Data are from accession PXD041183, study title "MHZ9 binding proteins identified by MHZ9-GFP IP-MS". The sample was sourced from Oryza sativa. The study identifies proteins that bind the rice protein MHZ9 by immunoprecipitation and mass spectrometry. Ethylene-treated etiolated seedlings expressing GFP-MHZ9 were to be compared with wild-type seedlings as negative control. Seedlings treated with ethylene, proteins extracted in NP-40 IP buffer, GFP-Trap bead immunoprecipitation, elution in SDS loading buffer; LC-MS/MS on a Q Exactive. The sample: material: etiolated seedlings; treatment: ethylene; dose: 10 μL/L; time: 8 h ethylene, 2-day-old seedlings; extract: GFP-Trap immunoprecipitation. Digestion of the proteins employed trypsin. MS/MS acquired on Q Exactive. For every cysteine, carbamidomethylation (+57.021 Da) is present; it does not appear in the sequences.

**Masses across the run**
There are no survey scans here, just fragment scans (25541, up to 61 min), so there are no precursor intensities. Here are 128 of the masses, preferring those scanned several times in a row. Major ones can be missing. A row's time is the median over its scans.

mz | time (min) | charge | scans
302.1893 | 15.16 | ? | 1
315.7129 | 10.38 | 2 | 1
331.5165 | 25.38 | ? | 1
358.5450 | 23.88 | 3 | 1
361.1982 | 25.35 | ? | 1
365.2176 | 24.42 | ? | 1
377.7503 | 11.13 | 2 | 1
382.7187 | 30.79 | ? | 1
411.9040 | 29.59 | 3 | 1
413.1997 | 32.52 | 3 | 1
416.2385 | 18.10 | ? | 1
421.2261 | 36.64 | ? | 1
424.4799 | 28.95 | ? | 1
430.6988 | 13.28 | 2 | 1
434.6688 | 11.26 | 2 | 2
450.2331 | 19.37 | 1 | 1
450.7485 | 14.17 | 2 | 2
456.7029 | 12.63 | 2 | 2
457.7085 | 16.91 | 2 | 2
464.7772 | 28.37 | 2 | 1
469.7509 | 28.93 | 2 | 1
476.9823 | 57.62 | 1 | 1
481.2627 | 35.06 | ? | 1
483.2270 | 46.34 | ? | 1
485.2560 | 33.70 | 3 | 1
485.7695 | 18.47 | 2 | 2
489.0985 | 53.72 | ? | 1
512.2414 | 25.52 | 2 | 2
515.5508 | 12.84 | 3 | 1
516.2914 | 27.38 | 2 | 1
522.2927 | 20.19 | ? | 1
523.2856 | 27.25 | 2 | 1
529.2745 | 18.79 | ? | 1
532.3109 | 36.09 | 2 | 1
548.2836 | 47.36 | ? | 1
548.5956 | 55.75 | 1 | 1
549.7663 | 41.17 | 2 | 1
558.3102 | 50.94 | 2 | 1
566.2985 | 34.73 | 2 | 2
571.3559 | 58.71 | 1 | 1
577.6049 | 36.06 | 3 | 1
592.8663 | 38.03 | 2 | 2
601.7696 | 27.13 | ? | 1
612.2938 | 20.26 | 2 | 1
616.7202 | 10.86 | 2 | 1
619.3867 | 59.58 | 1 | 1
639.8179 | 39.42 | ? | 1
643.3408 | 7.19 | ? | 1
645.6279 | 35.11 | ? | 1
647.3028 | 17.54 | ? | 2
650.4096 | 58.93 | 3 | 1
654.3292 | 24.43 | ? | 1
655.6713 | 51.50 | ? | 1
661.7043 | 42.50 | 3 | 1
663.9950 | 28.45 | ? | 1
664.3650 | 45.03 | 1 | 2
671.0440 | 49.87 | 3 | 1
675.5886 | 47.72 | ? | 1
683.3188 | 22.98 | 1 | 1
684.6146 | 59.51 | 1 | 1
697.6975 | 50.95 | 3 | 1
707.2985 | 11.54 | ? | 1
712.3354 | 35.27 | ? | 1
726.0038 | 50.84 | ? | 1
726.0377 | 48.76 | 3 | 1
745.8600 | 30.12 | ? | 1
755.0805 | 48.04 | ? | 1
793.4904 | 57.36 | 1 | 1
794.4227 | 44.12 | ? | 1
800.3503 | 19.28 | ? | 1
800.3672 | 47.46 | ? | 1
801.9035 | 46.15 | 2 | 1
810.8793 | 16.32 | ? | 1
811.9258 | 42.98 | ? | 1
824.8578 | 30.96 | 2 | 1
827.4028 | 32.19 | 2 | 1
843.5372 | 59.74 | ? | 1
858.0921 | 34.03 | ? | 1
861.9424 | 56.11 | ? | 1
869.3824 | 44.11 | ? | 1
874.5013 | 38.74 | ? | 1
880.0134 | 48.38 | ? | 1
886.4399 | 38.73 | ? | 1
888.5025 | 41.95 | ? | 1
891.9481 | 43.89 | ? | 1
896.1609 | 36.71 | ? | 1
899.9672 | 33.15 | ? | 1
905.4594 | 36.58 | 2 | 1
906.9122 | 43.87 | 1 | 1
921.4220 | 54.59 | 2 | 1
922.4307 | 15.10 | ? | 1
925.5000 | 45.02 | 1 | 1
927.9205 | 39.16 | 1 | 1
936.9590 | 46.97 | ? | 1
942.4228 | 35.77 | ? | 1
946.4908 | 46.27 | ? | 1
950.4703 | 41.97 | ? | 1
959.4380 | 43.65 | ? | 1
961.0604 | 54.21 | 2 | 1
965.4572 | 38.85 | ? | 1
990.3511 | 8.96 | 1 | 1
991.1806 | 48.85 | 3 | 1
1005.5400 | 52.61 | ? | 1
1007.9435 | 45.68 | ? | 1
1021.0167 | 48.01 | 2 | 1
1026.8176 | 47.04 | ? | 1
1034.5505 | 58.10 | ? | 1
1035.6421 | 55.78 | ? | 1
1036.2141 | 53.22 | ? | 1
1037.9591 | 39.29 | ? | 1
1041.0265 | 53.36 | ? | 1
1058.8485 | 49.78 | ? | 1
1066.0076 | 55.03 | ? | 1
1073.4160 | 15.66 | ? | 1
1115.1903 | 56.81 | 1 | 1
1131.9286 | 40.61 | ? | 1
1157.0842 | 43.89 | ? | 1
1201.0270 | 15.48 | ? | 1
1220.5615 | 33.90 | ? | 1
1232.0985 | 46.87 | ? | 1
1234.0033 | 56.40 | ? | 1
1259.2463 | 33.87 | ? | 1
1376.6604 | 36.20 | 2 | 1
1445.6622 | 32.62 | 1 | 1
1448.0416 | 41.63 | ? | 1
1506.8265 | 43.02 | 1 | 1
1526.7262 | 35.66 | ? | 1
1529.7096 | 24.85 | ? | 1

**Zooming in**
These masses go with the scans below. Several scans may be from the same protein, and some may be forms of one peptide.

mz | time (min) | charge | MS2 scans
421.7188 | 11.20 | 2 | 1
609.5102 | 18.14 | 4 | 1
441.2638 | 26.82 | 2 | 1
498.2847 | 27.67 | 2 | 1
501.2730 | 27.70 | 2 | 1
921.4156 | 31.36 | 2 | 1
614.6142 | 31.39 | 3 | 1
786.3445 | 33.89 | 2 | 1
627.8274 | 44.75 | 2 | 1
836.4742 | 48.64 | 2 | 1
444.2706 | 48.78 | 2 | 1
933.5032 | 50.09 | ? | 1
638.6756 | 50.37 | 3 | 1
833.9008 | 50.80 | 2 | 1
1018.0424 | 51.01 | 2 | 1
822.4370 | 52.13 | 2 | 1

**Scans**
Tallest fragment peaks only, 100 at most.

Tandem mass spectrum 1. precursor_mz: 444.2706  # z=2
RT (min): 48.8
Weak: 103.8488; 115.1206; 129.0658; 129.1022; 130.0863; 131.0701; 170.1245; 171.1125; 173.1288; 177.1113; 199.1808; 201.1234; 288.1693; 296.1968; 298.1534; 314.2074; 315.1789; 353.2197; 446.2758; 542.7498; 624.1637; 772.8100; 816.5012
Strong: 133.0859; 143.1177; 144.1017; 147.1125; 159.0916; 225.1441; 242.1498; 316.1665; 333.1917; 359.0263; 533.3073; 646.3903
Suggested sequence: AGILSIWK - 0.99
Fragment matches:
333.1917: y2
159.0916: immonium W
646.3903: y5
533.3073: y4
242.1498: b3
143.1177: internal GI-CO
147.1125: y1
316.1665: y2-NH3
129.0658: b2
296.1968: internal ILS-H2O
201.1234: internal LS
314.2074: internal ILS
816.5012: y7
315.1789: y2-H2O
446.2758: y3
129.1022: y1-H2O
173.1288: internal LS-CO
171.1125: internal GI
130.0863: y1-NH3

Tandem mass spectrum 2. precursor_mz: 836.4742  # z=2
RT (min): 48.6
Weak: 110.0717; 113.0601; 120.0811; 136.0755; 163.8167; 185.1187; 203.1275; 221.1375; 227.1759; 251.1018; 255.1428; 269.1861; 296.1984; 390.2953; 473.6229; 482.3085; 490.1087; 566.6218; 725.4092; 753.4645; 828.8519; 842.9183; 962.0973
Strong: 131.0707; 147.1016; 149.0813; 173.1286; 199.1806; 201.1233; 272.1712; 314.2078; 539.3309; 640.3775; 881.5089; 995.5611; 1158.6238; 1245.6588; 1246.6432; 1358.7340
Suggested sequence: SLILSYNQLTGPIPR - 0.99
Fragment matches:
201.1233: b2
1245.6588: y11
314.2078: b3
272.1712: y2
995.5611: y9
539.3309: y5
173.1286: a2
1358.7340: y12
1158.6238: y10
640.3775: y6
199.1806: internal LI-CO
753.4645: y7
482.3085: y4
296.1984: b3-H2O
136.0755: immonium Y
227.1759: internal LI
255.1428: y2-NH3
251.1018: internal SY

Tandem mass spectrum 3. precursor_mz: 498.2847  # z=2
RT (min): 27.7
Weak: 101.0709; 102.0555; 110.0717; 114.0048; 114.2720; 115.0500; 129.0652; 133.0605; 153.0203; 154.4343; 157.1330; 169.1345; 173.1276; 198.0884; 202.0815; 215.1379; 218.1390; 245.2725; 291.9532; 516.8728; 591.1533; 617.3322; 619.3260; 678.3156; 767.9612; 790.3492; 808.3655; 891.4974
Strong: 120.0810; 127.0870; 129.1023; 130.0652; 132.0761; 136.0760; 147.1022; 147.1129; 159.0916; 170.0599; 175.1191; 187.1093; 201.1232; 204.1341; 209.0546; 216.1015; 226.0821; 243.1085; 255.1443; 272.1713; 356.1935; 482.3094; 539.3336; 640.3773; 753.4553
Relative to scan 2, the neutral mass is about 676.38 Da lighter. The peaks in common include scan 2's y2, y4, y5, y6 and y7.
Suggested sequence: NQLTGPIPR - 0.99
Fragment matches:
243.1085: b2
640.3773: y6
753.4553: y7
539.3336: y5
226.0821: b2-NH3
272.1713: y2
255.1443: y2-NH3
175.1191: y1
356.1935: b3
482.3094: y4
101.0709: immonium Q

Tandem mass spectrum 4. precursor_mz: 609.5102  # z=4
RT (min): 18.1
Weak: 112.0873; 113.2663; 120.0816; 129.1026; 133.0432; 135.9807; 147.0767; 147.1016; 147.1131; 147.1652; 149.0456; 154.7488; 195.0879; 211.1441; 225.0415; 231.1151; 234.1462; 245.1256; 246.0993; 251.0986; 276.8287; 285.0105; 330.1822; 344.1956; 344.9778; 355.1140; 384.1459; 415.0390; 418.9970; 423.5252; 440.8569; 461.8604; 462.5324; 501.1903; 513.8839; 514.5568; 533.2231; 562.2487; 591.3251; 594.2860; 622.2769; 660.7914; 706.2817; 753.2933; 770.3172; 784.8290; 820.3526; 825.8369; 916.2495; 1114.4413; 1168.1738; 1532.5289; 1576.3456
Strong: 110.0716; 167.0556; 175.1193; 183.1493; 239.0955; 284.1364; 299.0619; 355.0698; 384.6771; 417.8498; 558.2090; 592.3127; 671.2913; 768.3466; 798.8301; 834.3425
Suggested sequence: HGCKPYEHNQCAGGAPLGGCHQ - 0.99
Fragment matches:
558.2090: y5
110.0716: immonium H
384.6771: y7^2
183.1493: internal PL-CO
768.3466: y7
798.8301: b14^2
834.3425: b15^2
671.2913: y6
284.1364: y2
417.8498: b10^3
195.0879: b2
706.2817: b11^2
211.1441: internal PL
147.0767: y1
501.1903: y4
825.8369: b15-NH3^2
513.8839: b13^3
562.2487: b9^2
770.3172: b13^2
622.2769: internal PLGGCH
355.1140: b3
133.0432: immonium C(cam)
251.0986: y4^2

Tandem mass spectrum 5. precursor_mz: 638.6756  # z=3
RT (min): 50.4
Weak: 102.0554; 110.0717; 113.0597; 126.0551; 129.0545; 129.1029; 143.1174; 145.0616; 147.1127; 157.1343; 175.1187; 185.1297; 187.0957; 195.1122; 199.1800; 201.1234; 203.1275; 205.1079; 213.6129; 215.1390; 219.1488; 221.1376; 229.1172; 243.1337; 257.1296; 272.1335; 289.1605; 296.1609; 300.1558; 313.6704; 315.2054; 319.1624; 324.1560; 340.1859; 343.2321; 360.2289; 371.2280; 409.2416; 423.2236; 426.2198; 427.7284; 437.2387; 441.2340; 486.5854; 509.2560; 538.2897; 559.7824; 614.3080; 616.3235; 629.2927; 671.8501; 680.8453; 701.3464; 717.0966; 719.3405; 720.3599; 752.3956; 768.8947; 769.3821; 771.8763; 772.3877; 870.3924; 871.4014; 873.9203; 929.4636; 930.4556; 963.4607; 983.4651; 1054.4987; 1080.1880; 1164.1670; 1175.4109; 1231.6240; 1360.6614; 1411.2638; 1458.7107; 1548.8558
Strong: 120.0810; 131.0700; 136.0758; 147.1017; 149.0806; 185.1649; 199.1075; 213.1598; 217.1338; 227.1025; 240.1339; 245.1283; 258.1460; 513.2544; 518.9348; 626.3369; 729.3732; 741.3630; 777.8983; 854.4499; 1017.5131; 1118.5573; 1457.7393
Suggested sequence: LVFPPELTYLDLSHNR - 0.99
Fragment matches:
185.1649: a2
777.8983: y13^2
213.1598: b2
120.0810: immonium F
729.3732: y12^2
626.3369: y5
518.9348: y13^3
217.1338: internal FP-CO
227.1025: internal PE
1457.7393: y12
741.3630: y6
1118.5573: y9
1017.5131: y8
854.4499: y7
513.2544: y4
245.1283: internal FP
136.0758: immonium Y
199.1075: internal PE-CO
340.1859: internal PEL
324.1560: internal PPE
426.2198: y3
175.1187: y1
257.1296: y4^2
437.2387: internal PPEL
680.8453: y11^2
110.0717: immonium H
215.1390: internal LT
538.2897: internal PPELT
243.1337: internal EL
701.3464: internal PPELTY
441.2340: internal PELT
289.1605: y2
720.3599: y12-H2O^2
769.3821: y13-NH3^2
213.6129: y3^2
229.1172: internal LD
427.7284: y7^2
616.3235: y10^2
201.1234: internal LS
768.8947: y13-H2O^2
272.1335: y2-NH3
509.2560: y8^2
360.2289: b3
195.1122: internal PP
559.7824: y9^2
102.0554: immonium E
313.6704: y5^2

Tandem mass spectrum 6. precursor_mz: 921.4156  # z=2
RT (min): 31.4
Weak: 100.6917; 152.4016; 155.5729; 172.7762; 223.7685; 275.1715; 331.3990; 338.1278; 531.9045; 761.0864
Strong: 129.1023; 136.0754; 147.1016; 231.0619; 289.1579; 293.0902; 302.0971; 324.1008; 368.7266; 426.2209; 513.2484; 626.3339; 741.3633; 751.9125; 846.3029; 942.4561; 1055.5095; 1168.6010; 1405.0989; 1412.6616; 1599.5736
Suggested sequence: DDAQDEINTVDLSHNR - 0.99
Fragment matches:
1055.5095: y9
741.3633: y6
626.3339: y5
1168.6010: y10
231.0619: b2
302.0971: b3
289.1579: y2
426.2209: y3
513.2484: y4
1412.6616: y12

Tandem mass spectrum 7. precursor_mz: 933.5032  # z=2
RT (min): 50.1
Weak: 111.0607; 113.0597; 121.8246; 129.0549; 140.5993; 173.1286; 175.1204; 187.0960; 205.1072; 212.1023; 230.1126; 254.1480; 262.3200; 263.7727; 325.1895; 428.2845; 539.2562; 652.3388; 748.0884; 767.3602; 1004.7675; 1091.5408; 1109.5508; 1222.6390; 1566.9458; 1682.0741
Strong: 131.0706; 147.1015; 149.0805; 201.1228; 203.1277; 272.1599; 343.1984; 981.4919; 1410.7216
Suggested sequence: SLAALSTLQTLDLSYNR - 0.99
Fragment matches:
1410.7216: y12
272.1599: b3
343.1984: b4
201.1228: b2
981.4919: y8
652.3388: y5
173.1286: a2
539.2562: y4
1222.6390: y10
767.3602: y6
1091.5408: y9-H2O
230.1126: internal QT
254.1480: b3-H2O
1109.5508: y9
325.1895: b4-H2O
175.1204: y1
212.1023: internal QT-H2O

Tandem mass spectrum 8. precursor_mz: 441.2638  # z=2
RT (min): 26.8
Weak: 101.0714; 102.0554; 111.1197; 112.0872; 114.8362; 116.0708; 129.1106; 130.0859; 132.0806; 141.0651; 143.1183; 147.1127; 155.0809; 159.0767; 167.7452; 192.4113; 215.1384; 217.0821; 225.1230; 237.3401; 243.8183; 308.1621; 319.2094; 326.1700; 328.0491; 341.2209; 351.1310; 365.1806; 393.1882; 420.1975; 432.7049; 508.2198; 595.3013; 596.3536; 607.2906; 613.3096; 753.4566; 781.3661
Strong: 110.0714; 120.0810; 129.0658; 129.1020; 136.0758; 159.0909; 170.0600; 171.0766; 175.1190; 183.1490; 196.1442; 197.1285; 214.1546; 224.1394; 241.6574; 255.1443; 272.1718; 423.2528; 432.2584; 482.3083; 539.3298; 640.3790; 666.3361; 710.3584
Compared with scan 3, the neutral mass is about 114.04 Da lighter. Recurring here: scan 3's y1, y2, y4, y5, y6 and y7.
Suggested sequence: QLTGPIPR - 0.99
Fragment matches:
272.1718: y2
640.3790: y6
539.3298: y5
175.1190: y1
197.1285: internal LT-H2O
482.3083: y4
214.1546: a2
432.2584: prec-H2O^2
255.1443: y2-NH3
241.6574: y4^2
224.1394: b2-H2O
326.1700: b3-NH3
215.1384: internal LT
159.0767: internal TG
101.0714: a1
225.1230: b2-NH3
155.0809: internal GP
753.4566: y7
141.0651: internal TG-H2O
112.0872: immonium R-NH3

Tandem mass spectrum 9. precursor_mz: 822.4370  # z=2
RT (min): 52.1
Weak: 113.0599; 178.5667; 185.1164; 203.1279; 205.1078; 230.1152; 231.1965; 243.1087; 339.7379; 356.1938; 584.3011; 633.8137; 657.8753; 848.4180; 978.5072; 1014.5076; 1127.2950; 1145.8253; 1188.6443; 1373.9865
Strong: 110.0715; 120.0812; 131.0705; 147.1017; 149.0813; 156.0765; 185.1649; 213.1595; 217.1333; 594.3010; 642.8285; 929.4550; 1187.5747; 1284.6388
Compared with scan 5, this peptide measures about 270.15 Da lighter. Recurring here: scan 5's b2. Moved by the same mass: that scan's y3 to 156.0765 (y1 here), y4 to 243.1087 (y2 here), y5 to 356.1938 (y3 here), y7 to 584.3011 (y5 here), y9 to 848.4180 (y7 here).
Suggested sequence: LVFPPELTYLDLSH - 0.99
Fragment matches:
642.8285: y11^2
213.1595: b2
156.0765: y1
120.0812: immonium F
185.1649: a2
1187.5747: y10
110.0715: immonium H
594.3010: y10^2
1284.6388: y11
243.1087: y2
633.8137: y11-H2O^2
848.4180: y7
356.1938: y3
584.3011: y5

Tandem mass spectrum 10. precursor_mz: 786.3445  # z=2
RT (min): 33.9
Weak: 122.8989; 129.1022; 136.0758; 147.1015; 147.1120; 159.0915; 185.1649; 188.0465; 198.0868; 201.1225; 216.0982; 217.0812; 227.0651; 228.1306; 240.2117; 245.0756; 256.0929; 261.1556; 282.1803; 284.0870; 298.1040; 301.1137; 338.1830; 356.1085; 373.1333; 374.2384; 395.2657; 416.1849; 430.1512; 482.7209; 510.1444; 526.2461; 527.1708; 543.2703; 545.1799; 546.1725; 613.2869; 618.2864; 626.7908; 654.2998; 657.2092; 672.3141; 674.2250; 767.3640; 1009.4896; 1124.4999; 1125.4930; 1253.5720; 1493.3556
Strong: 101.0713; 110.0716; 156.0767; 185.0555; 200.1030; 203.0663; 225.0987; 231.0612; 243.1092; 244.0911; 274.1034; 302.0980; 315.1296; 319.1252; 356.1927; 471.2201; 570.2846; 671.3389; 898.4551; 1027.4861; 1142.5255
Compared with scan 6, the neutral mass is about 270.14 Da lighter. The peaks in common include that scan's b2 and b3. Shifted by that mass: that scan's y3 to 156.0767 (y1 here), y4 to 243.1092 (y2 here), y5 to 356.1927 (y3 here), y6 to 471.2201 (y4 here), y10 to 898.4551 (y8 here).
Suggested sequence: DDAQDEINTVDLSH - 0.99
Fragment matches:
231.0612: b2
156.0767: y1
471.2201: y4
243.1092: y2
302.0980: b3
1142.5255: y10
200.1030: internal AQ
898.4551: y8
110.0716: immonium H
356.1927: y3
244.0911: internal QD
570.2846: y5
203.0663: a2
225.0987: y2-H2O
671.3389: y6
1027.4861: y9
101.0713: immonium Q
274.1034: a3
315.1296: internal DAQ
767.3640: y7-H2O
674.2250: b6
626.7908: y11-H2O^2
245.0756: internal DE
430.1512: b4
1009.4896: y9-H2O
545.1799: b5
216.0982: internal NT
527.1708: b5-H2O
201.1225: internal TV
227.0651: internal DE-H2O
1125.4930: y10-NH3
373.1333: internal QDE
284.0870: b3-H2O
1253.5720: y11-NH3
657.2092: b6-NH3
198.0868: internal NT-H2O
1124.4999: y10-H2O
217.0812: internal DE-CO
338.1830: y3-H2O

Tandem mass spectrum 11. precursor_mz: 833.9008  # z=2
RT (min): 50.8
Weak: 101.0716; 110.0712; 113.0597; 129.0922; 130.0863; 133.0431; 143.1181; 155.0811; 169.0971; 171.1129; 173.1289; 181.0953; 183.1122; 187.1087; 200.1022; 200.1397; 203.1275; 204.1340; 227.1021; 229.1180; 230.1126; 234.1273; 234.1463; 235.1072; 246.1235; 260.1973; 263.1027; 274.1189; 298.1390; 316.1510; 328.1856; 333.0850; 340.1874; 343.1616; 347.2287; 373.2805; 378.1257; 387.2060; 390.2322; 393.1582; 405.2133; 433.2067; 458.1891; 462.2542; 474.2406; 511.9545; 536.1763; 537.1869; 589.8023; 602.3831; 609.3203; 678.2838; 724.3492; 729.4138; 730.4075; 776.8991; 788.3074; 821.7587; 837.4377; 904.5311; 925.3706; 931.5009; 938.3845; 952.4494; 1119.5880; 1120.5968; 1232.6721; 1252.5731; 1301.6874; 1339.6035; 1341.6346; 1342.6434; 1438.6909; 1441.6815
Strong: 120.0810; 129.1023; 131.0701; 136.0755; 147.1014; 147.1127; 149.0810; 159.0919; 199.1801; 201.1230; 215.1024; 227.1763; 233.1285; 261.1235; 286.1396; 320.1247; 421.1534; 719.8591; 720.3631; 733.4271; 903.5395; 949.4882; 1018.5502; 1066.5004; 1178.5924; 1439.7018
Suggested sequence: VDLSWNDLDFDLSK - 0.99
Fragment matches:
120.0810: immonium F
147.1127: y1
215.1024: b2
1066.5004: y9
159.0919: immonium W
129.1023: y1-H2O
1252.5731: y10
130.0863: y1-NH3
1339.6035: y11
609.3203: y5
462.2542: y4
837.4377: y7
347.2287: y3
724.3492: y6
234.1463: y2
328.1856: b3
952.4494: y8
187.1087: a2
Probably co-isolated: ILPYCDGIMTQLLK, 2+, precursor 832.94. Ions: b2 227.1763, y2 260.1973, y3 373.2805, y5 602.3831, y6 733.4271, y9 1018.5502, y10 1178.5924

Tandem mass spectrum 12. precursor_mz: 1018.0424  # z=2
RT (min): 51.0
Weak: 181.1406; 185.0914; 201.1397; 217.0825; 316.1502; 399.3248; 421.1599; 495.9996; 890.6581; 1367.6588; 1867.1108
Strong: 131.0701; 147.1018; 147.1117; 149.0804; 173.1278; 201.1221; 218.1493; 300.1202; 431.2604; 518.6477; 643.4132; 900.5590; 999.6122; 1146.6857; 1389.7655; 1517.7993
Suggested sequence: TVDTTGAGDAFVGSLLVNVAK - 0.99
Fragment matches:
900.5590: y9
173.1278: a2
431.2604: y4
1389.7655: y14
201.1221: b2
1146.6857: y11
643.4132: y6
999.6122: y10
218.1493: y2
147.1117: y1
217.0825: internal DT
316.1502: b3

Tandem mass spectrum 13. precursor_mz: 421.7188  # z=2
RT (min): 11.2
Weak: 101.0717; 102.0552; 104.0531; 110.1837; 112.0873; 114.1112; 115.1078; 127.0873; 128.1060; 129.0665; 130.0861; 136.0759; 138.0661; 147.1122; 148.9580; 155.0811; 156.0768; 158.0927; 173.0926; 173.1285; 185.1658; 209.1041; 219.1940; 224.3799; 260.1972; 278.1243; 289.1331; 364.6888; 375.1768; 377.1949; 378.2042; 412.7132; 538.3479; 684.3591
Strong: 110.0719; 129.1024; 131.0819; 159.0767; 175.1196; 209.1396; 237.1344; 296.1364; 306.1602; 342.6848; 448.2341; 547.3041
Suggested sequence: SAHVAAMR - 0.99
Fragment matches:
110.0719: immonium H
448.2341: y4
131.0819: a2
547.3041: y5
342.6848: y6^2
175.1196: y1
306.1602: y2
296.1364: b3
209.1396: internal HV-CO
159.0767: b2
237.1344: internal HV
278.1243: b3-H2O
158.0927: y1-NH3
289.1331: y2-NH3
377.1949: y3
209.1041: internal AH
104.0531: immonium M
684.3591: y6
112.0873: immonium R-NH3
378.2042: y7^2
412.7132: prec-H2O^2

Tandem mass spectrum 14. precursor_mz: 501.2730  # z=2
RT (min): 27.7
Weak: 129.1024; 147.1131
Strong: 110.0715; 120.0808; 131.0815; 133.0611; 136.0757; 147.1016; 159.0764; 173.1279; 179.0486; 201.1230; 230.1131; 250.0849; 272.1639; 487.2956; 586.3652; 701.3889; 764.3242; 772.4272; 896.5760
Suggested sequence: SAAADVAAAVR - 0.98
Fragment matches:
159.0764: b2
701.3889: y7
131.0815: a2
230.1131: b3
487.2956: y5
586.3652: y6
772.4272: y8

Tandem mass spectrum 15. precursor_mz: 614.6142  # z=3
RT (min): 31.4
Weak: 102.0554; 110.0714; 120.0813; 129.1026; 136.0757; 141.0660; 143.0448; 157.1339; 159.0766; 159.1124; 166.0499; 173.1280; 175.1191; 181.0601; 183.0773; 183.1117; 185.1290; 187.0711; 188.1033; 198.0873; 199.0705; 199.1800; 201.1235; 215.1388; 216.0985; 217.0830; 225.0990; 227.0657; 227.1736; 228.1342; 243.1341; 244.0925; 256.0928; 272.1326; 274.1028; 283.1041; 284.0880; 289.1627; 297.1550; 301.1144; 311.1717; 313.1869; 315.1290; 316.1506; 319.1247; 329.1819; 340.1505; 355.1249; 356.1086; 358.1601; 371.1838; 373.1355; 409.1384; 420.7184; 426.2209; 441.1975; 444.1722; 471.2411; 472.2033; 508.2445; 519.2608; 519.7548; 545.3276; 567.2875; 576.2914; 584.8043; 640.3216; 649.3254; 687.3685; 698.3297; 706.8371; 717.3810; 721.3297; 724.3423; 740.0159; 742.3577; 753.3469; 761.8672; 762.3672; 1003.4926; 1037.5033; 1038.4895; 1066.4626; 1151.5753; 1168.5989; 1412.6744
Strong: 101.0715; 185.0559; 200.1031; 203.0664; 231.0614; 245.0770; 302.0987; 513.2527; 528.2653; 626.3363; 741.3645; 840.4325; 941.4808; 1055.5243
Same neutral mass as scan 6, at another charge and at about the same time. The peaks in common include scan 6's y2, y3, y4, y5, y6, y9, y10 and y12.
Suggested sequence: DDAQDEINTVDLSHNR - 0.99
Fragment matches:
231.0614: b2
741.3645: y6
203.0664: a2
1055.5243: y9
626.3363: y5
245.0770: internal DE
513.2527: y4
941.4808: y8
840.4325: y7
200.1031: internal AQ
528.2653: y9^2
302.0987: b3
101.0715: immonium Q
289.1627: y2
426.2209: y3
159.0766: internal DA-CO
175.1191: y1
217.0830: internal DE-CO
216.0985: internal NT
706.8371: y12^2
1168.5989: y10
227.0657: internal DE-H2O
274.1028: a3
373.1355: internal QDE
284.0880: b3-H2O
228.1342: internal IN
1038.4895: y9-NH3
471.2411: y8^2
244.0925: internal QD
584.8043: y10^2
215.1388: internal EI-CO
649.3254: y11^2
315.1290: internal DAQ
519.7548: y9-NH3^2
198.0873: internal NT-H2O
102.0554: immonium E
420.7184: y7^2
188.1033: internal NT-CO
329.1819: internal INT
358.1601: internal DEI
110.0714: immonium H
311.1717: internal INT-H2O
724.3423: y6-NH3
640.3216: y11-H2O^2
173.1280: internal TV-CO
444.1722: internal AQDE
519.2608: y9-H2O^2
1412.6744: y12
698.3297: y12-NH3^2
761.8672: y13-H2O^2
576.2914: y10-NH3^2
1037.5033: y9-H2O
371.1838: y6^2
355.1249: internal QDE-H2O
272.1326: y2-NH3
472.2033: internal DEIN
340.1505: internal DEI-H2O
316.1506: internal TVD
187.0711: internal DA
225.0990: internal SH
183.1117: internal TV-H2O
1151.5753: y10-NH3
201.1235: internal TV
243.1341: internal EI

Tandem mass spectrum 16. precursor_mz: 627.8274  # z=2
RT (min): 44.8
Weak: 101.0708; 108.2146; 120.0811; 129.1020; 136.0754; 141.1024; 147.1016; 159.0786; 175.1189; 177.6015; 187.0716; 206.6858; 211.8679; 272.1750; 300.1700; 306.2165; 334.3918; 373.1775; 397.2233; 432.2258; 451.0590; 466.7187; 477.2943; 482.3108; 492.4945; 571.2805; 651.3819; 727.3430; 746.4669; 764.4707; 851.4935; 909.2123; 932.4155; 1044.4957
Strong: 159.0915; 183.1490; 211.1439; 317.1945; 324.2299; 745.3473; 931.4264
Suggested sequence: LPLWPSEDAAR - 0.99
Fragment matches:
745.3473: y7
211.1439: b2
183.1490: a2
931.4264: y8
159.0915: immonium W
317.1945: y3
324.2299: b3
397.2233: internal PLW
1044.4957: y9
373.1775: y7^2
175.1189: y1
300.1700: y3-NH3
306.2165: b3-H2O
432.2258: y4
571.2805: y10^2
727.3430: y7-H2O
187.0716: internal DA

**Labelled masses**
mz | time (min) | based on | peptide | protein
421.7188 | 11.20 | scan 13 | SAHVAAMR | FRK2
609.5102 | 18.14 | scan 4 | HGCKPYEHNQCAGGAPLGGCHQ | FOR1
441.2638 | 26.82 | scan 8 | QLTGPIPR | FOR1
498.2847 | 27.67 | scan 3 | NQLTGPIPR | FOR1
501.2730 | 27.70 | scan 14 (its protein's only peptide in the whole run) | SAAADVAAAVR | Os08g0199400 (rests on one peptide)
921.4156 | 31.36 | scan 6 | DDAQDEINTVDLSHNR | FOR1
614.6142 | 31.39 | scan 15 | DDAQDEINTVDLSHNR | FOR1
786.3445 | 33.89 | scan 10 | DDAQDEINTVDLSH | FOR1
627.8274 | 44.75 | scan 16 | LPLWPSEDAAR | FRK2
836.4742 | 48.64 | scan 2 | SLILSYNQLTGPIPR | FOR1
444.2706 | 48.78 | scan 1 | AGILSIWK | FRK2
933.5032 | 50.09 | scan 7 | SLAALSTLQTLDLSYNR | FOR1
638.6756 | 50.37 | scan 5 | LVFPPELTYLDLSHNR | FOR1
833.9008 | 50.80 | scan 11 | VDLSWNDLDFDLSK | FOR1
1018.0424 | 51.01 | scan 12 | TVDTTGAGDAFVGSLLVNVAK | FRK2
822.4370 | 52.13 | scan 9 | LVFPPELTYLDLSH | FOR1

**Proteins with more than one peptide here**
- Scans 1, 12, 13 and 16: 4 peptides of Fructokinase-2 (FRK2, Q0J8G4). These scans cover residues 160-167, 184-202 and 266-286 of its 336 residues.
- Scans 2, 3, 4, 5, 6, 7, 8, 9, 10, 11 and 15: 10 peptides of Polygalacturonase inhibitor 1 (FOR1, Q8GT95). These scans cover residues 195-225, 243-272, 280-296 and 310-331 of its 332 residues.